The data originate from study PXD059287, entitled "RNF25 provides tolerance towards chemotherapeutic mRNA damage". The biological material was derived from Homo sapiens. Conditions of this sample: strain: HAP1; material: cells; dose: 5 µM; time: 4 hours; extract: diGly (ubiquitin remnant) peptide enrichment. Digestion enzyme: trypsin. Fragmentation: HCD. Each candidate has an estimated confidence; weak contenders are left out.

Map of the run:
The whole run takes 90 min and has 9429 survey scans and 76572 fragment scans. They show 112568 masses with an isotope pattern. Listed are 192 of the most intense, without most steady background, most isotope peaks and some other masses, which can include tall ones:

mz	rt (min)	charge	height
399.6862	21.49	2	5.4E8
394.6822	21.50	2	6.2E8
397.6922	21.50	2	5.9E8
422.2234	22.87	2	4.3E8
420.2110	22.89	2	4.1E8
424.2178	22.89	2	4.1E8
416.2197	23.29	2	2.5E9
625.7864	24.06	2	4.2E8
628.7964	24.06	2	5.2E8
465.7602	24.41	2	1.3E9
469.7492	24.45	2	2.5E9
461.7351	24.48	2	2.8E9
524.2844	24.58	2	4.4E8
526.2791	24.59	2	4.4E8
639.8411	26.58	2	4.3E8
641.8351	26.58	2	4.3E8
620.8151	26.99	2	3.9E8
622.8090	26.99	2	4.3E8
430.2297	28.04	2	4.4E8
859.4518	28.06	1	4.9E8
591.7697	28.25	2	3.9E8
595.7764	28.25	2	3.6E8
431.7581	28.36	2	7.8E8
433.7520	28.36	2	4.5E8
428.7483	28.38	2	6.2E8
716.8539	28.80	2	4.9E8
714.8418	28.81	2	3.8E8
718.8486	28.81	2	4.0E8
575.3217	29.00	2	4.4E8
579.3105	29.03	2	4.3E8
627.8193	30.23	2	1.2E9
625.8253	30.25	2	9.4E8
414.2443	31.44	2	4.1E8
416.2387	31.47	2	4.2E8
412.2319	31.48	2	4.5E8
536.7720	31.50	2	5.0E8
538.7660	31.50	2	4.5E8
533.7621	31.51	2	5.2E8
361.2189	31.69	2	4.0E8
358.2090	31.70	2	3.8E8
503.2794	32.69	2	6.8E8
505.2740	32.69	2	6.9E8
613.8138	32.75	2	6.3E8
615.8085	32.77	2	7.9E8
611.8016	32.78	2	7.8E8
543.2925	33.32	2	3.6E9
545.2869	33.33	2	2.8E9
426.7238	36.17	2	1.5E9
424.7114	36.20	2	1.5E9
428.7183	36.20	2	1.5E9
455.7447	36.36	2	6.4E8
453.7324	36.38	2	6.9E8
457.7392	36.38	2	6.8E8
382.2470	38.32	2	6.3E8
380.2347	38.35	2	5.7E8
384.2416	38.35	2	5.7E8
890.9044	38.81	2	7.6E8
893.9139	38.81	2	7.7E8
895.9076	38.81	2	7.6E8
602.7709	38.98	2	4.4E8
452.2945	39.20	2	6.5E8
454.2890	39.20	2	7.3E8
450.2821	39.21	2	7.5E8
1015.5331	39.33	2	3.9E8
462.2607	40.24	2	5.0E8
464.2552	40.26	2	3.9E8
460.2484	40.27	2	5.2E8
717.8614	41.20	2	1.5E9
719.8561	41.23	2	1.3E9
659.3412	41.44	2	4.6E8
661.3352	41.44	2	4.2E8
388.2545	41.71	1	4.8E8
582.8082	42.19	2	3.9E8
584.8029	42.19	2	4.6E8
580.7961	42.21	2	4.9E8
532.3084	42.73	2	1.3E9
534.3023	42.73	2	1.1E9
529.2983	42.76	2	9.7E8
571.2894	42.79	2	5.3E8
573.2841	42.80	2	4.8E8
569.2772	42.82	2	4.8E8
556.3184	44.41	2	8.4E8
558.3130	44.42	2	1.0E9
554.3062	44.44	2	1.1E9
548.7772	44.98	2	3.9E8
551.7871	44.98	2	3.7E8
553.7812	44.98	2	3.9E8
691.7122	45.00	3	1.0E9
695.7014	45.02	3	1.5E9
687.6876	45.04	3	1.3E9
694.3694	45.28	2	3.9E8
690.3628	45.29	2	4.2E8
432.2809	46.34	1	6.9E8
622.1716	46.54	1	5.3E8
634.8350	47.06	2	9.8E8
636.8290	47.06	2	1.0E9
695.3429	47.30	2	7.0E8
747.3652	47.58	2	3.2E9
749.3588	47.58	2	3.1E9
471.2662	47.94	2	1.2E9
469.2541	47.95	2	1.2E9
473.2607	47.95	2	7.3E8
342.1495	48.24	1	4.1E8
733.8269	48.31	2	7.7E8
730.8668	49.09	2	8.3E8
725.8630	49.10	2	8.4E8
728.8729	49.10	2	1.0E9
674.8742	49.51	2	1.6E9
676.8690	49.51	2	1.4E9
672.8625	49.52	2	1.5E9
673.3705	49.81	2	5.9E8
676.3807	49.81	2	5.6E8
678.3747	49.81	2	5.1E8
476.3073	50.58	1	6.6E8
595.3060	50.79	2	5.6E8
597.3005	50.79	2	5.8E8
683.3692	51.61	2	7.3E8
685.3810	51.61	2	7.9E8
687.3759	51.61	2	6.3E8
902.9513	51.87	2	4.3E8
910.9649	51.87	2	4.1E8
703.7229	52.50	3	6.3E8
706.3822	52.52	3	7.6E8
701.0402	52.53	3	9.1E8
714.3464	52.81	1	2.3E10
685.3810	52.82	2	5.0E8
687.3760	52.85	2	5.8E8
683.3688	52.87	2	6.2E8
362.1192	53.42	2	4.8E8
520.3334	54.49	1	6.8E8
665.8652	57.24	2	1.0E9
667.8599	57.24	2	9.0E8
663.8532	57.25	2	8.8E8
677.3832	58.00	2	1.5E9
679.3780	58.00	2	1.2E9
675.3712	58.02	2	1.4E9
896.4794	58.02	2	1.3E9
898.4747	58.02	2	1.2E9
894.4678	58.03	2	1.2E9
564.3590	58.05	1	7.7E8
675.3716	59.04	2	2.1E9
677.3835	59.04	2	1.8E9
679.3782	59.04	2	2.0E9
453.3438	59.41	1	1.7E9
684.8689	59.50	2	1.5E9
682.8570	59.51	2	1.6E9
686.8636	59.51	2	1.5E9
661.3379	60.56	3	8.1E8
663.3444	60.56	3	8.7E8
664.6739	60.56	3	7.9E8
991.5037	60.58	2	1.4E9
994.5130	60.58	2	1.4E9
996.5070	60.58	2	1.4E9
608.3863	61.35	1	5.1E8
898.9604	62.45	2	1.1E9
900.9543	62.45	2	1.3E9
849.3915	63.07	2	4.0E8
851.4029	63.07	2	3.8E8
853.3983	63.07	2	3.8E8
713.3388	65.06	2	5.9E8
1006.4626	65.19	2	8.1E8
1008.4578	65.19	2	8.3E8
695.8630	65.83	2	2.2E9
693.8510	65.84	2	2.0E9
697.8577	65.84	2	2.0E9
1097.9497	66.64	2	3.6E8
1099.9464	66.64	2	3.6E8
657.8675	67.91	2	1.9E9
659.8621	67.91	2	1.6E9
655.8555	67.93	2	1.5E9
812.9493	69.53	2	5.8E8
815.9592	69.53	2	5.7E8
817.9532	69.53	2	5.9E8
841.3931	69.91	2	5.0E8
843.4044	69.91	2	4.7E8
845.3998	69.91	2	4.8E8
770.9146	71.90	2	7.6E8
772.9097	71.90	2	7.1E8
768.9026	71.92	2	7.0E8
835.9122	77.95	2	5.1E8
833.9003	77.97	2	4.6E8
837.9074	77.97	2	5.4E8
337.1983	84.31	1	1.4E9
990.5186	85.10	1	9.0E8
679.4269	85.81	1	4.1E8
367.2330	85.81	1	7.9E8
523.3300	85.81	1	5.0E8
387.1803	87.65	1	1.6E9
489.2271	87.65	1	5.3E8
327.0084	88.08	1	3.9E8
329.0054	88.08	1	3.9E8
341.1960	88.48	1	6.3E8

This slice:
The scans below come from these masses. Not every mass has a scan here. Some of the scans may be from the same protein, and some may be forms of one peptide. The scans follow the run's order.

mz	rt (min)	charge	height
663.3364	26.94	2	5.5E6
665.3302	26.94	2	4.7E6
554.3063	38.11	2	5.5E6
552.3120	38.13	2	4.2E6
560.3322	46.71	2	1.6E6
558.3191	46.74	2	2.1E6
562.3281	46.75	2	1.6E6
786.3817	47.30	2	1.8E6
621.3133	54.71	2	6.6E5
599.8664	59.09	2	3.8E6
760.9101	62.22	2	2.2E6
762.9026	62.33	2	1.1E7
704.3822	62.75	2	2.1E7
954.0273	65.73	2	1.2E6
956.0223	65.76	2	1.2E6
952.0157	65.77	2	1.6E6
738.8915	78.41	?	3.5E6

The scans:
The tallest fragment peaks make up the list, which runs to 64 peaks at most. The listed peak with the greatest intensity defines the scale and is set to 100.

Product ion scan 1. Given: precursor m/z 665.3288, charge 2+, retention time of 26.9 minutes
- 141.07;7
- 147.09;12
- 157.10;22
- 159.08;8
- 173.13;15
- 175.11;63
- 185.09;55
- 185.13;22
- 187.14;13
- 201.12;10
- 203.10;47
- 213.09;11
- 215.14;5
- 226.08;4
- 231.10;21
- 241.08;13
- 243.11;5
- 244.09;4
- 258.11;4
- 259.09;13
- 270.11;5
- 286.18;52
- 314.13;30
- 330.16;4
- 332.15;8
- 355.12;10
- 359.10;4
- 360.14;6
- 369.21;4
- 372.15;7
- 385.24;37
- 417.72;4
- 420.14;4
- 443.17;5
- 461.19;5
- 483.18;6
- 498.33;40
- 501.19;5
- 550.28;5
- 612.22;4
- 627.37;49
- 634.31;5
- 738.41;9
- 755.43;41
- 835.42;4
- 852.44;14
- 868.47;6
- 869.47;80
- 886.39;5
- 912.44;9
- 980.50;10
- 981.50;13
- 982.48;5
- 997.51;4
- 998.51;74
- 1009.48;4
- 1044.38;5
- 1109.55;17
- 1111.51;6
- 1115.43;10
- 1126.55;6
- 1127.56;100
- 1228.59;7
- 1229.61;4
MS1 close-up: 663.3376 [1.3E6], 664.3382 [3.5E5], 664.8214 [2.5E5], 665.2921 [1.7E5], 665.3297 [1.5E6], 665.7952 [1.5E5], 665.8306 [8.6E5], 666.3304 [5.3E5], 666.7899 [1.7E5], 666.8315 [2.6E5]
Peak annotations:
185.13  y1 +R(+10)
286.18  y2 +T
385.24  y3 +V
498.33  y4 +L
627.37  y5 +E
755.43  y6 +Q
869.47  y7 +N
998.51  y8 +E
1127.56  y9 +E
203.10  b2 +TT
332.15  b3 +E
461.19  b4 +E
369.21  y6-H2O 2+
852.44  y7-NH3
980.50  y8-H2O
981.50  y8-NH3
1109.55  y9-H2O
185.09  b2-H2O
314.13  b3-H2O
443.17  b4-H2O
175.11  a2
173.13  internal VT-CO
201.12  internal VT
213.09  internal TE-H2O
226.08  internal EN-H2O
231.10  internal TE
241.08  internal EE-H2O
243.11  internal NQ
244.09  internal EN
258.11  internal QE
259.09  internal EE
360.14  internal TEE
372.15  internal ENQ
501.19  internal EENQ
Ranking:
  TTEENQELVTR(+10) [0.99]

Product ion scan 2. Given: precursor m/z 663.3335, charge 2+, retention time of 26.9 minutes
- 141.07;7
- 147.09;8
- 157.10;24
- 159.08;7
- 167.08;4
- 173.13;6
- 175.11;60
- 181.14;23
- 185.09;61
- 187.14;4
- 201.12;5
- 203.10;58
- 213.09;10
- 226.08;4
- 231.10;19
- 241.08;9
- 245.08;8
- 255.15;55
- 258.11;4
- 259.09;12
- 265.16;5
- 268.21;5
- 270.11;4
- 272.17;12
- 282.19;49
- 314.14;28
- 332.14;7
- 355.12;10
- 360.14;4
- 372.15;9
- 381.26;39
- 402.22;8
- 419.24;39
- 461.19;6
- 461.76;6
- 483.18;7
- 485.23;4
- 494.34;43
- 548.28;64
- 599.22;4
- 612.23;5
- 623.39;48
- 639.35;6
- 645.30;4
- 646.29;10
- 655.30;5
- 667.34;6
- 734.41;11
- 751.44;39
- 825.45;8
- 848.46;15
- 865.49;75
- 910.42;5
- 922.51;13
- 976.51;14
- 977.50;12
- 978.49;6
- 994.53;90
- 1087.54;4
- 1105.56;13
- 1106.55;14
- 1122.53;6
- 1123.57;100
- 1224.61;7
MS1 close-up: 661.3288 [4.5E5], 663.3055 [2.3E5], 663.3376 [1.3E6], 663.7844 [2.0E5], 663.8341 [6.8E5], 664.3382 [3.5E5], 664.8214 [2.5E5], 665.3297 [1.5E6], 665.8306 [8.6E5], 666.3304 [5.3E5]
Against scan 1, the neutral mass is about 3.99 Da lighter. Shared peaks include that scan's b2, b3 and b4. Shifted by that mass: scan 1's y1 to 181.14, y2 to 282.19, y3 to 381.26, y4 to 494.34, y5 to 623.39.
Peak annotations:
181.14  y1 +R(+6)
282.19  y2 +T
381.26  y3 +V
494.34  y4 +L
623.39  y5 +E
751.44  y6 +Q
865.49  y7 +N
994.53  y8 +E
1123.57  y9 +E
1224.61  y10 +T
203.10  b2 +TT
332.14  b3 +E
461.19  b4 +E
265.16  y2-NH3
734.41  y6-NH3
848.46  y7-NH3
976.51  y8-H2O
977.50  y8-NH3
1105.56  y9-H2O
1106.55  y9-NH3
185.09  b2-H2O
314.14  b3-H2O
175.11  a2
173.13  internal VT-CO
201.12  internal VT
213.09  internal TE-H2O
231.10  internal TE
241.08  internal EE-H2O
258.11  internal QE
259.09  internal EE
360.14  internal TEE
372.15  internal ENQ
485.23  internal NQEL
Ranking:
  TTEENQELVTR(+6) [0.99]

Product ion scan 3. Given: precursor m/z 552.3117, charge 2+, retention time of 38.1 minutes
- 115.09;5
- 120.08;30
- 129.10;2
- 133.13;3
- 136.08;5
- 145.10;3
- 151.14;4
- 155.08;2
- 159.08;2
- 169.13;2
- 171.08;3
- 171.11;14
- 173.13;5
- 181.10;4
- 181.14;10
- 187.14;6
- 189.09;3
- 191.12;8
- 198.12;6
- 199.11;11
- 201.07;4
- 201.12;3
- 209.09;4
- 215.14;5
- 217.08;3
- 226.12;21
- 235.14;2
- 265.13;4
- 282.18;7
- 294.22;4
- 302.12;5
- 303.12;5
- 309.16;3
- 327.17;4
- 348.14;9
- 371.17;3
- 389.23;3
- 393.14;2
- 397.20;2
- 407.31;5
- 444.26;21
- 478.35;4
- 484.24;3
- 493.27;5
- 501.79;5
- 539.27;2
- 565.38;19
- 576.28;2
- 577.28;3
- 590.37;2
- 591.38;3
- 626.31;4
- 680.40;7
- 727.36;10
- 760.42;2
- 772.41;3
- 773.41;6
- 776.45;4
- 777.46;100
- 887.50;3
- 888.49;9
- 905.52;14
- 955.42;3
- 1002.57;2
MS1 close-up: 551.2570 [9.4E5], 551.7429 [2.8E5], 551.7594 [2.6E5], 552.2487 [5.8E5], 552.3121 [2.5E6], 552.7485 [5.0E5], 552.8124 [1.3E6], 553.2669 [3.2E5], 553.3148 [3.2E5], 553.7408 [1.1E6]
Peak annotations:
181.14  y1 +R(+6)
294.22  y2 +I
407.31  y3 +L
478.35  y4 +A
565.38  y5 +S
680.40  y6 +D
777.46  y7 +P
389.23  y7 2+
905.52  y8 +Q
1002.57  y9 +P
501.79  y9 2+
199.11  b2 +TP
327.17  b3 +Q
760.42  y7-NH3
887.50  y8-H2O
888.49  y8-NH3
444.26  y8-H2O 2+
493.27  y9-NH3 2+
181.10  b2-H2O
309.16  b3-H2O
171.11  a2
159.08  internal SA
198.12  internal PQ-CO
226.12  internal PQ
Ranking:
  TPQPDSALIR(+6) [0.99]

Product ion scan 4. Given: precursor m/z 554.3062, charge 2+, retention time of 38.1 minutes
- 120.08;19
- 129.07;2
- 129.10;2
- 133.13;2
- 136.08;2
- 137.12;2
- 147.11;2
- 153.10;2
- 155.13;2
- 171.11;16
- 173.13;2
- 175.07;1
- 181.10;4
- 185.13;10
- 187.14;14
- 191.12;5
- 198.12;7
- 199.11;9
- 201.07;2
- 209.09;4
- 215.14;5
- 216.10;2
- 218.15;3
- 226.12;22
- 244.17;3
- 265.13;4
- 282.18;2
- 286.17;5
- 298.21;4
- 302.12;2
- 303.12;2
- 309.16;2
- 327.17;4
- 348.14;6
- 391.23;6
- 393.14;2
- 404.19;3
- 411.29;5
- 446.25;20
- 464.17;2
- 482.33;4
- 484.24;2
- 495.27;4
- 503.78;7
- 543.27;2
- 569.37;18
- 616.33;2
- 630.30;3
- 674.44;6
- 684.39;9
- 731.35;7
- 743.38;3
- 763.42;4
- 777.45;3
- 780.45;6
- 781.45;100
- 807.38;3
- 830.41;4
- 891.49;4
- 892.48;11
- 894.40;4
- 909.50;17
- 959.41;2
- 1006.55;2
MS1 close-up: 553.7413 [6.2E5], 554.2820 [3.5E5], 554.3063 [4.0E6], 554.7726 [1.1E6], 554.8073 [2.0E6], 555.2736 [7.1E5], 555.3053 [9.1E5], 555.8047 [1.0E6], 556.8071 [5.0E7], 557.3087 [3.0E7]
Relative to scan 3, this peptide measures about 3.99 Da heavier. Shared peaks include that scan's b2 and b3. Shifted by that mass: that scan's y1 to 185.13, y2 to 298.21, y3 to 411.29, y4 to 482.33, y5 to 569.37.
Peak annotations:
185.13  y1 +R(+10)
298.21  y2 +I
411.29  y3 +L
482.33  y4 +A
569.37  y5 +S
684.39  y6 +D
781.45  y7 +P
391.23  y7 2+
909.50  y8 +Q
1006.55  y9 +P
503.78  y9 2+
199.11  b2 +TP
327.17  b3 +Q
891.49  y8-H2O
892.48  y8-NH3
446.25  y8-H2O 2+
495.27  y9-NH3 2+
181.10  b2-H2O
309.16  b3-H2O
171.11  a2
198.12  internal PQ-CO
226.12  internal PQ
484.24  internal PDSAL
Ranking:
  TPQPDSALIR(+10) [0.99]

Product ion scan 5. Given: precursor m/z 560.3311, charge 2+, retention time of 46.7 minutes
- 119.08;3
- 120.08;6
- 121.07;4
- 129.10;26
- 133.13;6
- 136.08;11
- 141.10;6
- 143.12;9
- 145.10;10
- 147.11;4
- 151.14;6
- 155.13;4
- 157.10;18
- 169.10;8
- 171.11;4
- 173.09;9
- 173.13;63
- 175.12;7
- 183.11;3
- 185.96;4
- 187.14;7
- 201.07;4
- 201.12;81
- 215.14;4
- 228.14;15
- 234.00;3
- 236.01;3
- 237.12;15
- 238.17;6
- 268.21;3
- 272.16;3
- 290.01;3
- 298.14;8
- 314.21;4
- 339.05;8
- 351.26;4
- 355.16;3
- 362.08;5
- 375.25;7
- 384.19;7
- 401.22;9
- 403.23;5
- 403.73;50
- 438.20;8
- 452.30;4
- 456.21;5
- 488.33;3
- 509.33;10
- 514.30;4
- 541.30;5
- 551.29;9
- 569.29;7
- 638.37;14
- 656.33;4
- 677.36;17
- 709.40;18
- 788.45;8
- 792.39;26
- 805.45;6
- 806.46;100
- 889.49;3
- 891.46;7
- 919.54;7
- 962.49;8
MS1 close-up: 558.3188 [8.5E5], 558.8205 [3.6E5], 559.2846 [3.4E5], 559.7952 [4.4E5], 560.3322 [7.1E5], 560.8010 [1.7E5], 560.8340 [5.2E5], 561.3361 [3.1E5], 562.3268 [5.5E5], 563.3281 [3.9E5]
Peak annotations:
151.14  y1 +K(+4)
238.17  y2 +S
351.26  y3 +L
452.30  y4 +T
509.33  y5 +G
638.37  y6 +E
709.40  y7 +A
806.46  y8 +P
403.73  y8 2+
919.54  y9 +I
201.12  b2 +SL
314.21  b3 +I
133.13  y1-H2O
788.45  y8-H2O
183.11  b2-H2O
173.13  a2
141.10  internal PA-CO
169.10  internal PA
187.14  internal TL-CO
215.14  internal TL
272.16  internal GTL
298.14  internal PAE
355.16  internal PAEG
456.21  internal PAEGT
569.29  internal PAEGTL
Ranking:
  SLIPAEGTLSK(+4) [0.99]

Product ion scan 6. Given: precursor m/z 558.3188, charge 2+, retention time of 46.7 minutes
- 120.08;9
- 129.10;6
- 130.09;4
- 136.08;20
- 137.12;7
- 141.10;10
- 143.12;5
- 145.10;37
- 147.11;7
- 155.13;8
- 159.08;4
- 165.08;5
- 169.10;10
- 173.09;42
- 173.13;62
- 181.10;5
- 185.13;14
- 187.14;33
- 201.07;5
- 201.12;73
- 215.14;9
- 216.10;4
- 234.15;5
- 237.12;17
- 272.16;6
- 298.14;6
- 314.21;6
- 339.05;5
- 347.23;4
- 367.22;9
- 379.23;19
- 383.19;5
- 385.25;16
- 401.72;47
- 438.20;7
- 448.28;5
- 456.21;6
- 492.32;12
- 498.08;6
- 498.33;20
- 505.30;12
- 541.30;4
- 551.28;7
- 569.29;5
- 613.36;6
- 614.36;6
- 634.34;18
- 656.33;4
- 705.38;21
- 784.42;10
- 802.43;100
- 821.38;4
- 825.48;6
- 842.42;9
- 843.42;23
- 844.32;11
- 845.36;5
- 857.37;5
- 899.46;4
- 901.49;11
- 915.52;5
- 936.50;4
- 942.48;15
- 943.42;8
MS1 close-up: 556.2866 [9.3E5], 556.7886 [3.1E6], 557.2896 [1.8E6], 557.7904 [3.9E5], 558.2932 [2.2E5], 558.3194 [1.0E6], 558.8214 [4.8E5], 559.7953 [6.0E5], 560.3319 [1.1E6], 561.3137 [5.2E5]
Against scan 5, the neutral mass is about 4.02 Da lighter. Shared peaks include that scan's b2 and b3. Shifted by that mass: scan 5's y1 to 147.11, y2 to 234.15, y3 to 347.23, y4 to 448.28, y5 to 505.30.
Peak annotations:
147.11  y1 +K
234.15  y2 +S
347.23  y3 +L
448.28  y4 +T
505.30  y5 +G
634.34  y6 +E
705.38  y7 +A
802.43  y8 +P
401.72  y8 2+
915.52  y9 +I
201.12  b2 +SL
314.21  b3 +I
129.10  y1-H2O
130.09  y1-NH3
784.42  y8-H2O
173.13  a2
141.10  internal PA-CO
159.08  internal GT
169.10  internal PA
187.14  internal TL-CO
215.14  internal TL
272.16  internal GTL
298.14  internal PAE
456.21  internal PAEGT
569.29  internal PAEGTL
Ranking:
  SLIPAEGTLSK [0.99]

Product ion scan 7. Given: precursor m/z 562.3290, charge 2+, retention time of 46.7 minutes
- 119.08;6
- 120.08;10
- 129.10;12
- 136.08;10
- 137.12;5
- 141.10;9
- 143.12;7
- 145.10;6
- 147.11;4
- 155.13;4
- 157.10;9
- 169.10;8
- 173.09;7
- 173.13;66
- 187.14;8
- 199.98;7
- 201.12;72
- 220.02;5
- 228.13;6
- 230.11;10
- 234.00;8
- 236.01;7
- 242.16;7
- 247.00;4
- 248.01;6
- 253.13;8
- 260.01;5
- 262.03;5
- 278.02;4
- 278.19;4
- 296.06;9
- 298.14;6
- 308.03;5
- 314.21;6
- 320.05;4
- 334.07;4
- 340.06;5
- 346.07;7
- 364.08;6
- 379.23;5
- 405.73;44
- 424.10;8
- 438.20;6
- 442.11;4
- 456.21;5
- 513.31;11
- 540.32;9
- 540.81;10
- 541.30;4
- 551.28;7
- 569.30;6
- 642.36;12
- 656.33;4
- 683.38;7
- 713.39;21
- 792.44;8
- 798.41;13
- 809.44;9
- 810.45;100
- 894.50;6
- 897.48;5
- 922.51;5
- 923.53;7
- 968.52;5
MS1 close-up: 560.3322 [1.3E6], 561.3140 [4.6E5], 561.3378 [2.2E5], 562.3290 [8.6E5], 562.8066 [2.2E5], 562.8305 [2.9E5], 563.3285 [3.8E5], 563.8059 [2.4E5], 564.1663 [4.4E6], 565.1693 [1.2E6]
Relative to scan 6, the neutral mass is about 8.02 Da heavier. The peaks in common include scan 6's b2 and b3. Shifted by that mass: scan 6's y2 to 242.16, y5 to 513.31, y6 to 642.36, y7 to 713.39, y8 to 810.45.
Peak annotations:
155.13  y1 +K(+8)
242.16  y2 +S
513.31  y5 +GTL
642.36  y6 +E
713.39  y7 +A
810.45  y8 +P
405.73  y8 2+
923.53  y9 +I
201.12  b2 +SL
314.21  b3 +I
137.12  y1-H2O
792.44  y8-H2O
173.13  a2
141.10  internal PA-CO
169.10  internal PA
298.14  internal PAE
456.21  internal PAEGT
569.30  internal PAEGTL
Ranking:
  SLIPAEGTLSK(+8) [0.99]

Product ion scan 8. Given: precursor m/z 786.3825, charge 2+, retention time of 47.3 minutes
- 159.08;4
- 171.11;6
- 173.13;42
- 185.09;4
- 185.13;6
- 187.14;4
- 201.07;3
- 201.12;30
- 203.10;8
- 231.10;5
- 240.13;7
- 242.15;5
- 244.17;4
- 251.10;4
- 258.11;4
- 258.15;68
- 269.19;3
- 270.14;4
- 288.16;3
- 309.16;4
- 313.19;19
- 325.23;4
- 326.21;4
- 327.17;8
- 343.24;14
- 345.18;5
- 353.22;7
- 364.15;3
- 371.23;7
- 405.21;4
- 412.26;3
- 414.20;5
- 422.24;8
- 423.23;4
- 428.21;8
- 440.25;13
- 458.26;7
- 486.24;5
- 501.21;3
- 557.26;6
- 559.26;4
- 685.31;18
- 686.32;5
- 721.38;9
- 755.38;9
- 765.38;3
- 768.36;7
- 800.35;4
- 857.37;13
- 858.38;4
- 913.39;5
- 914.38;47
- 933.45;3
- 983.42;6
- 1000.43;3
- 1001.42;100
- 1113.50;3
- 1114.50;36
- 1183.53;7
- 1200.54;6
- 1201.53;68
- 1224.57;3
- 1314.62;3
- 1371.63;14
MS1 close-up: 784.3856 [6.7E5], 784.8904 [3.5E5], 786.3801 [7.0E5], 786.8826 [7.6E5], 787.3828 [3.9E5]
Peak annotations:
185.13  y1 +R(+10)
242.15  y2 +G
313.19  y3 +A
428.21  y4 +D
557.26  y5 +E
685.31  y6 +Q
800.35  y7 +D
857.37  y8 +G
914.38  y9 +G
1001.42  y10 +S
501.21  y10 2+
1114.50  y11 +L
1201.53  y12 +S
1314.62  y13 +L
1371.63  y14 +G
686.32  y14 2+
201.12  b2 +SL
258.15  b3 +G
371.23  b4 +L
458.26  b5 +S
1183.53  y12-H2O
240.13  b3-H2O
353.22  b4-H2O
440.25  b5-H2O
173.13  a2
343.24  a4
171.11  internal LG
258.11  internal QE
270.14  internal SLS-H2O
288.16  internal SLS
345.18  internal SLSG
Ranking:
  SLGLSLSGGDQEDAGR(+10) [0.99]

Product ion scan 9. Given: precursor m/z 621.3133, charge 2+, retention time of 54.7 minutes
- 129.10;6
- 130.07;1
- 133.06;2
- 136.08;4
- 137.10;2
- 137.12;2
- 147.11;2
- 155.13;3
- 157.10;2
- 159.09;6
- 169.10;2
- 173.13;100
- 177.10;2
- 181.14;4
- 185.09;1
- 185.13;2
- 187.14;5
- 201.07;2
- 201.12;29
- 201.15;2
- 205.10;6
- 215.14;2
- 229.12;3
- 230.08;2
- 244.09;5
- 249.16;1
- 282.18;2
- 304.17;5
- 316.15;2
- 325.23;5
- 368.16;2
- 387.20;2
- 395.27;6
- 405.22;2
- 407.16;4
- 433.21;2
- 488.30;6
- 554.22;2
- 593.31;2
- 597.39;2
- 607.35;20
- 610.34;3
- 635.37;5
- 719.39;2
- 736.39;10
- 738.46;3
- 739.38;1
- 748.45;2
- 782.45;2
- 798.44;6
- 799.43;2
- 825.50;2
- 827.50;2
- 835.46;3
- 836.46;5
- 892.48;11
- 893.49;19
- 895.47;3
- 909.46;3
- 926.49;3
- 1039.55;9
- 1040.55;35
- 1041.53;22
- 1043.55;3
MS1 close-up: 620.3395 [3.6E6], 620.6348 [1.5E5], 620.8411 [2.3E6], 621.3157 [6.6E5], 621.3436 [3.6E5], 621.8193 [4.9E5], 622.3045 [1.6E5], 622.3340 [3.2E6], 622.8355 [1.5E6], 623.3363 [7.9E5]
Peak annotations:
155.13  y1 +K(+8)
325.23  y3 +GI
488.30  y4 +Y
635.37  y5 +F
798.44  y6 +Y
926.49  y7 +Q
1041.53  y8 +D
201.12  b2 +TV
316.15  b3 +D
137.12  y1-H2O
909.46  y7-NH3
173.13  a2
244.09  internal DQ
368.16  internal FYG
407.16  internal DQY
554.22  internal DQYF
136.08  immonium Y
Ranking:
  TVDQYFYGIK(+8) [0.90]

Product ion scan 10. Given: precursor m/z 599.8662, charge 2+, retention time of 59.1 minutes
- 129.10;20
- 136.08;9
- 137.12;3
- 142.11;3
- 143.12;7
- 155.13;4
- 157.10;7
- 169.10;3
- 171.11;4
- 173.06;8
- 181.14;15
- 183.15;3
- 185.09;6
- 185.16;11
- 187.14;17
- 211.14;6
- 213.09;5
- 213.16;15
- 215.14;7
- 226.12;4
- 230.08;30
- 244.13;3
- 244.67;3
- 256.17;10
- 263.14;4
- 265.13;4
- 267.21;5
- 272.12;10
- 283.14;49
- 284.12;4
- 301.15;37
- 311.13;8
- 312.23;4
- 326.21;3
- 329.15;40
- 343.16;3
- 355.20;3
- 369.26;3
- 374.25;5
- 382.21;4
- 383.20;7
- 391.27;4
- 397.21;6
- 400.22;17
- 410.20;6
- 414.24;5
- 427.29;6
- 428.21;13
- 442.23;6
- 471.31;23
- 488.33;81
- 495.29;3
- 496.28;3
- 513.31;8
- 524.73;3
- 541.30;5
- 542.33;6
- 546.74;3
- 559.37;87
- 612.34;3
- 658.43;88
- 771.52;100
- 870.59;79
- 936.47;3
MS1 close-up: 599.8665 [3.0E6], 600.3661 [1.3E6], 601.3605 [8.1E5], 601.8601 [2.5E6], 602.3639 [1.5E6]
Peak annotations:
181.14  y1 +R(+6)
391.27  y3 +PL
488.33  y4 +P
559.37  y5 +A
658.43  y6 +V
771.52  y7 +L
870.59  y8 +V
173.06  b2 +GD
230.08  b3 +G
329.15  b4 +V
428.21  b5 +V
541.30  b6 +L
374.25  y3-NH3
471.31  y4-NH3
311.13  b4-H2O
410.20  b5-H2O
301.15  a4
400.22  a5
513.31  a6
129.10  internal GV-CO
143.12  internal VA-CO
157.10  internal GV
169.10  internal AP
171.11  internal VA
183.15  internal PL-CO
185.16  internal VL-CO
211.14  internal PL
213.16  internal VL
256.17  internal GVV
272.12  internal DGV
312.23  internal VVL
Ranking:
  GDGVVLVAPPLR(+6) [0.99]

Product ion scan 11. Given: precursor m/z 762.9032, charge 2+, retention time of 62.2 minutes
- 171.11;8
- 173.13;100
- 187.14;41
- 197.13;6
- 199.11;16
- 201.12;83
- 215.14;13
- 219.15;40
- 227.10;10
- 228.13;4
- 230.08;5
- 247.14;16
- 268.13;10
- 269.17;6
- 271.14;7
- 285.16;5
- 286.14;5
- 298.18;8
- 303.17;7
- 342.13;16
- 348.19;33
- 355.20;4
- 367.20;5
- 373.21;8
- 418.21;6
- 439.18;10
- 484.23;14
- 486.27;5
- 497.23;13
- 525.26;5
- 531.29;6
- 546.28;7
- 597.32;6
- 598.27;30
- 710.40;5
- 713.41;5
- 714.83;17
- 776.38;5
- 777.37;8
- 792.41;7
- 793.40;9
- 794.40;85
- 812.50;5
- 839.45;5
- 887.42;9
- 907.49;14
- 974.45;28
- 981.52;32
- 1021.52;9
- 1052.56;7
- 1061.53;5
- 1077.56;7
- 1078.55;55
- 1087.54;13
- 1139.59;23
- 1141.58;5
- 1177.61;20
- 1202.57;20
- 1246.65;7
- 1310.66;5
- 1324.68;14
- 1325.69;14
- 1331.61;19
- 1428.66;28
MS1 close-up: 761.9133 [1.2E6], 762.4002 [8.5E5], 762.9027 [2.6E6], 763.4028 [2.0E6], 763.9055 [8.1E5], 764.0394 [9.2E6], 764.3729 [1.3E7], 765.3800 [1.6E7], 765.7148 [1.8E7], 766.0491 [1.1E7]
Peak annotations:
269.17  y2 +NK[+8.0142]
497.23  y3 +C[+125.0477]
598.27  y4 +T
794.40  y6 +PV
907.49  y7 +L
1021.52  y8 +N
1078.55  y9 +G
1177.61  y10 +V
1324.68  y11 +F
201.12  b2 +TV
348.19  b3 +F
776.38  y6-H2O
777.37  y6-NH3
1061.53  y9-NH3
486.27  b5-H2O
173.13  a2
197.13  internal PV
219.15  internal VF-CO
228.13  internal NL
247.14  internal VF
271.14  internal VGN
285.16  internal GNL
298.18  internal PVT
418.21  internal FVGN
1325.69  y11 M+1
Ranking:
  TVFVGNLPVTC[+125.0477]NK[+8.0142] [0.90]

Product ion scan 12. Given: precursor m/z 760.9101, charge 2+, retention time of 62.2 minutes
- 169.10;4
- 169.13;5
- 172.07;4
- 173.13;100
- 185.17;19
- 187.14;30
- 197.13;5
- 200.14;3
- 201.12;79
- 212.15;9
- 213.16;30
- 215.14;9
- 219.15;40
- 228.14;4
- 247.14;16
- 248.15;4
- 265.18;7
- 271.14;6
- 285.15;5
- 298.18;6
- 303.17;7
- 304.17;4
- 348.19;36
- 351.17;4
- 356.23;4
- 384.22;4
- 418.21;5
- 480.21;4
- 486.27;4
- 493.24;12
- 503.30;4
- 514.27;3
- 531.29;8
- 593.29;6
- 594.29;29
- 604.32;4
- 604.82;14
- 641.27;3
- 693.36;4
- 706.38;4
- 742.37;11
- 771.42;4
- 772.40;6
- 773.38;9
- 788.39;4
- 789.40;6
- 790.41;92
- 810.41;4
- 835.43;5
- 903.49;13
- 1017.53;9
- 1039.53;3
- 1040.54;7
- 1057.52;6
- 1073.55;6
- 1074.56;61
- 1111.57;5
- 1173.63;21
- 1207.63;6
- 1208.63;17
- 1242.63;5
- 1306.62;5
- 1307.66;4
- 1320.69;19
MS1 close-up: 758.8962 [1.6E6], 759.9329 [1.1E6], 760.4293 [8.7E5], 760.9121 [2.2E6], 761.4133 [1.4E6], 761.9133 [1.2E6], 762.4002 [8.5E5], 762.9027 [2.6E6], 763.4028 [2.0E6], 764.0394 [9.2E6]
Compared with scan 11, the neutral mass is about 3.99 Da lighter. The peaks in common include that scan's b2 and b3. Moved by the same mass: that scan's y2 to 265.18, y3 to 493.24, y4 to 594.29, y6 to 790.41, y7 to 903.49.
Peak annotations:
265.18  y2 +NK[+4.0251]
493.24  y3 +C[+125.0477]
594.29  y4 +T
693.36  y5 +V
790.41  y6 +P
903.49  y7 +L
1017.53  y8 +N
1074.56  y9 +G
1173.63  y10 +V
1320.69  y11 +F
201.12  b2 +TV
348.19  b3 +F
248.15  y2-NH3
772.40  y6-H2O
773.38  y6-NH3
1057.52  y9-NH3
486.27  b5-H2O
173.13  a2
169.13  internal PV-CO
172.07  internal GN
197.13  internal PV
200.14  internal NL-CO
219.15  internal VF-CO
228.14  internal NL
247.14  internal VF
271.14  internal VGN
285.15  internal GNL
298.18  internal PVT
304.17  internal FVG
384.22  internal VGNL
418.21  internal FVGN
Ranking:
  TVFVGNLPVTC[+125.0477]NK[+4.0251] [0.90]

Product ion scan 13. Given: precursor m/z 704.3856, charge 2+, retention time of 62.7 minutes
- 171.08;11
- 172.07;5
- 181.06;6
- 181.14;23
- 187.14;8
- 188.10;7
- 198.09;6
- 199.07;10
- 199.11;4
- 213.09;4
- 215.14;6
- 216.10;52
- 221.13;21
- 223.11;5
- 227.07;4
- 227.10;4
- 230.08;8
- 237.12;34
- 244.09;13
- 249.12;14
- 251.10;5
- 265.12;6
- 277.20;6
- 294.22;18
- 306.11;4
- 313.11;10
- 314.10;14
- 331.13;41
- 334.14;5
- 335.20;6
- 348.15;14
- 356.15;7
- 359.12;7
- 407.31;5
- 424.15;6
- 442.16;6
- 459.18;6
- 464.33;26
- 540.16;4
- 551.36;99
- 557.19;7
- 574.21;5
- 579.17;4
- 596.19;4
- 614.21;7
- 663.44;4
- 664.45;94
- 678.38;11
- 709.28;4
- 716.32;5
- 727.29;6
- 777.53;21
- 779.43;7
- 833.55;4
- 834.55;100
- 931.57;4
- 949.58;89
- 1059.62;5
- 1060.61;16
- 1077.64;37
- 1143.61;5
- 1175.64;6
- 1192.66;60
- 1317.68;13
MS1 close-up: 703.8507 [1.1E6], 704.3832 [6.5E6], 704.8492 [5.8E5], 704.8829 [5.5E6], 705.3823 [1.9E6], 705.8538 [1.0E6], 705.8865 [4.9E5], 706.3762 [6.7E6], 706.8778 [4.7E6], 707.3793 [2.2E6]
Peak annotations:
181.14  y1 +R(+6)
294.22  y2 +L
407.31  y3 +I
464.33  y4 +G
551.36  y5 +S
664.45  y6 +I
777.53  y7 +L
834.55  y8 +G
949.58  y9 +D
1077.64  y10 +Q
1192.66  y11 +D
216.10  b2 +TN
331.13  b3 +D
459.18  b4 +Q
574.21  b5 +D
277.20  y2-NH3
931.57  y9-H2O
1059.62  y10-H2O
1060.61  y10-NH3
1175.64  y11-NH3
198.09  b2-H2O
199.07  b2-NH3
313.11  b3-H2O
314.10  b3-NH3
442.16  b4-NH3
557.19  b5-NH3
614.21  b6-NH3
727.29  b7-NH3
188.10  a2
230.08  internal ND
244.09  internal DQ
359.12  internal DQD
Ranking:
  TNDQDGLISGILR(+6) [0.98]

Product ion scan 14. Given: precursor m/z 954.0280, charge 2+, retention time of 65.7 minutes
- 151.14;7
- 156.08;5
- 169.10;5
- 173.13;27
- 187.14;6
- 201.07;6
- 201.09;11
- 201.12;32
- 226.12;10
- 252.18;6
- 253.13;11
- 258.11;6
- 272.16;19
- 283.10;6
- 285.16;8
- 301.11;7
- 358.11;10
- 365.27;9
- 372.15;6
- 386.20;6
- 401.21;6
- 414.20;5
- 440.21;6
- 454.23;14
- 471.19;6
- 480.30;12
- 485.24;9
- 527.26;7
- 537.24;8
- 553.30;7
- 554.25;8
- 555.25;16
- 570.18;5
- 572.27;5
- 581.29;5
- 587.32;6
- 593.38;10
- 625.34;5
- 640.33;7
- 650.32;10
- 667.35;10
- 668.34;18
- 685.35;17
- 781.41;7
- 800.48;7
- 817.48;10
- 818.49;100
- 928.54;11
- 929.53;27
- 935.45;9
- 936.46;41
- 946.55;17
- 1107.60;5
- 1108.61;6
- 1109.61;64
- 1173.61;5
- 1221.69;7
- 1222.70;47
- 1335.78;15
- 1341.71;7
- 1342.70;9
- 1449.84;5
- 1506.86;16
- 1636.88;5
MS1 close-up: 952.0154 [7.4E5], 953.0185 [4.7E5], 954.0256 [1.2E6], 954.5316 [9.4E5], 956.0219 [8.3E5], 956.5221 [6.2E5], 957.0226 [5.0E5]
Peak annotations:
151.14  y1 +K(+4)
365.27  y3 +TL
480.30  y4 +D
593.38  y5 +L
818.49  y7 +PQ
946.55  y8 +Q
1109.61  y9 +Y
1222.70  y10 +L
1335.78  y11 +L
1449.84  y12 +N
1506.86  y13 +G
201.12  b2 +SL
272.16  b3 +A
401.21  b4 +E
572.27  b6 +GN
685.35  b7 +L
800.48  y7-H2O
928.54  y8-H2O
929.53  y8-NH3
440.21  b5-H2O
554.25  b6-H2O
555.25  b6-NH3
667.35  b7-H2O
668.34  b7-NH3
781.41  b8-NH3
173.13  a2
201.09  internal AE
226.12  internal QP
258.11  internal AEG
283.10  internal EGN-H2O
285.16  internal GNL
301.11  internal EGN
372.15  internal AEGN
414.20  internal EGNL
454.23  internal PQLD
Ranking:
  SLAEGNLLYQPQLDTLK(+4) [0.99]

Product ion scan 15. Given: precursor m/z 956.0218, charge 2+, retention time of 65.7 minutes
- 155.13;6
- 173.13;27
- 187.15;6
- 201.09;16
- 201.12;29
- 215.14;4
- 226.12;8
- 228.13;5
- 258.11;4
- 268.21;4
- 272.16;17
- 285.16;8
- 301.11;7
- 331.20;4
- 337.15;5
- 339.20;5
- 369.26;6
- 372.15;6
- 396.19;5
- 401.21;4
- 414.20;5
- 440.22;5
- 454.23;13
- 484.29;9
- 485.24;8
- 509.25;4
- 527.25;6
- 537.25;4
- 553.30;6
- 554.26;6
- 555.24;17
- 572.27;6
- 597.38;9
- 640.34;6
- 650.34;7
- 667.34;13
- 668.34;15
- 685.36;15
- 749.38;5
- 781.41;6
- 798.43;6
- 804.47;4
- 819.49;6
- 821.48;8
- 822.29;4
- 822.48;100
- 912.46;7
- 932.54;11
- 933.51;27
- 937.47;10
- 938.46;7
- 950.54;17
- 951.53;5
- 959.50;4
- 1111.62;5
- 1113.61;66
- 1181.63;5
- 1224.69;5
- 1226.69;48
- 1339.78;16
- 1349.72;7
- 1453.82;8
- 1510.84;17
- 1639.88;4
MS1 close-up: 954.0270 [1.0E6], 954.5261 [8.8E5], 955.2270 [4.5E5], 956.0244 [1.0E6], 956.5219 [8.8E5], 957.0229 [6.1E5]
Relative to scan 14, the neutral mass is about 3.99 Da heavier. Shared peaks include scan 14's b2, b3, b4, b6 and b7. Moved by the same mass: scan 14's y1 to 155.13, y3 to 369.26, y4 to 484.29, y5 to 597.38, y7 to 822.48.
Peak annotations:
155.13  y1 +K(+8)
268.21  y2 +L
369.26  y3 +T
484.29  y4 +D
597.38  y5 +L
822.48  y7 +PQ
950.54  y8 +Q
1113.61  y9 +Y
1226.69  y10 +L
1339.78  y11 +L
1453.82  y12 +N
1510.84  y13 +G
1639.88  y14 +E
201.12  b2 +SL
272.16  b3 +A
401.21  b4 +E
572.27  b6 +GN
685.36  b7 +L
798.43  b8 +L
804.47  y7-H2O
932.54  y8-H2O
933.51  y8-NH3
440.22  b5-H2O
554.26  b6-H2O
555.24  b6-NH3
667.34  b7-H2O
781.41  b8-NH3
173.13  a2
187.15  internal TL-CO
201.09  internal AE
215.14  internal TL
226.12  internal QP
228.13  internal NL
258.11  internal AEG
285.16  internal GNL
301.11  internal EGN
339.20  internal PQL
372.15  internal AEGN
414.20  internal EGNL
Ranking:
  SLAEGNLLYQPQLDTLK(+8) [0.99]

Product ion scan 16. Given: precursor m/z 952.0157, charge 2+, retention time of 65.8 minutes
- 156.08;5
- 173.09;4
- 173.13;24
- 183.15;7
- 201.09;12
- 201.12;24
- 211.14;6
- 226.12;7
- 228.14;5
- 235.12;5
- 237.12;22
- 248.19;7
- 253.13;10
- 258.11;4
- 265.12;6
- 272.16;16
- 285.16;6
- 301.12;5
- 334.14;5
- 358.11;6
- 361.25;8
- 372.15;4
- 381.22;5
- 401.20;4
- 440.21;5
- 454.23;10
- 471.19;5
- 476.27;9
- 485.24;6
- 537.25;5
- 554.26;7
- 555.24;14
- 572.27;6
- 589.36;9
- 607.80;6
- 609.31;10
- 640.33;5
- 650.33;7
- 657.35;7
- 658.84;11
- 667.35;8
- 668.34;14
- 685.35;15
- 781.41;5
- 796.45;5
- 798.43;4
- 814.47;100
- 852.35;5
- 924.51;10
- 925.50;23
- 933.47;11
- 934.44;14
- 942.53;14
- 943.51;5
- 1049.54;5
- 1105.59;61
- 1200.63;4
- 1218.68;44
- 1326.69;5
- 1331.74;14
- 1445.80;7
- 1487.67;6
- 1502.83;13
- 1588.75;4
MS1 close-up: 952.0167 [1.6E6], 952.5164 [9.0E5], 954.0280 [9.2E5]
Relative to scan 14, the neutral mass is about 4.02 Da lighter. Recurring here: that scan's b2, b3, b4, b6 and b7. Shifted by that mass: that scan's y3 to 361.25, y4 to 476.27, y5 to 589.36, y7 to 814.47, y8 to 942.53.
Peak annotations:
361.25  y3 +TLK
476.27  y4 +D
589.36  y5 +L
814.47  y7 +PQ
942.53  y8 +Q
1105.59  y9 +Y
1218.68  y10 +L
1331.74  y11 +L
1445.80  y12 +N
1502.83  y13 +G
201.12  b2 +SL
272.16  b3 +A
401.20  b4 +E
572.27  b6 +GN
685.35  b7 +L
798.43  b8 +L
796.45  y7-H2O
924.51  y8-H2O
925.50  y8-NH3
440.21  b5-H2O
554.26  b6-H2O
555.24  b6-NH3
667.35  b7-H2O
668.34  b7-NH3
781.41  b8-NH3
173.13  a2
943.51  prec-NH3 2+
173.09  internal AE-CO
201.09  internal AE
226.12  internal QP
228.14  internal NL
258.11  internal AEG
285.16  internal GNL
301.12  internal EGN
372.15  internal AEGN
454.23  internal PQLD
Ranking:
  SLAEGNLLYQPQLDTLK [0.99]

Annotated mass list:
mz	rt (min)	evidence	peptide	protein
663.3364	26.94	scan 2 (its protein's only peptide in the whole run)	TTEENQELVTR(+6)	ATG16L1 (rests on one peptide)
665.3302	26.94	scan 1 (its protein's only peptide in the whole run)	TTEENQELVTR(+10)	ATG16L1 (rests on one peptide)
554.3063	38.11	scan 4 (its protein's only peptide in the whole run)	TPQPDSALIR(+10)	PPOX (rests on one peptide)
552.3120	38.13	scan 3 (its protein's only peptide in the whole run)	TPQPDSALIR(+6)	PPOX (rests on one peptide)
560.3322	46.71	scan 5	SLIPAEGTLSK(+4)	RBM34
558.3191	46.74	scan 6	SLIPAEGTLSK	RBM34
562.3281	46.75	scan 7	SLIPAEGTLSK(+8)	RBM34
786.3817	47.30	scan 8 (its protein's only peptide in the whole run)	SLGLSLSGGDQEDAGR(+10)	NAGK (rests on one peptide)
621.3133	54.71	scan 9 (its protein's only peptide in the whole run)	TVDQYFYGIK(+8)	MAN2B1 (rests on one peptide)
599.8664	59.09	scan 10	GDGVVLVAPPLR(+6)	LSM3
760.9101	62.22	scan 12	TVFVGNLPVTC[+125.0477]NK[+4.0251]	RBM34
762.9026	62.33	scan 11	TVFVGNLPVTC[+125.0477]NK[+8.0142]	RBM34
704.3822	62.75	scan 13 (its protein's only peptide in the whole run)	TNDQDGLISGILR(+6)	TBC1D15 (rests on one peptide)
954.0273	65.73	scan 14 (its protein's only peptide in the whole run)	SLAEGNLLYQPQLDTLK(+4)	VPS37B (rests on one peptide)
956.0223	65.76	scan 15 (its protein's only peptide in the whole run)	SLAEGNLLYQPQLDTLK(+8)	VPS37B (rests on one peptide)
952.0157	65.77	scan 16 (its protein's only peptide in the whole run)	SLAEGNLLYQPQLDTLK	VPS37B (rests on one peptide)
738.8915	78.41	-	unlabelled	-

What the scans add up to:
- Scans 5, 6, 7, 11 and 12: 2 peptides of RNA-binding protein 34 (RBM34, P42696). These scans cover residues 186-198 and 218-228 of its 430 residues.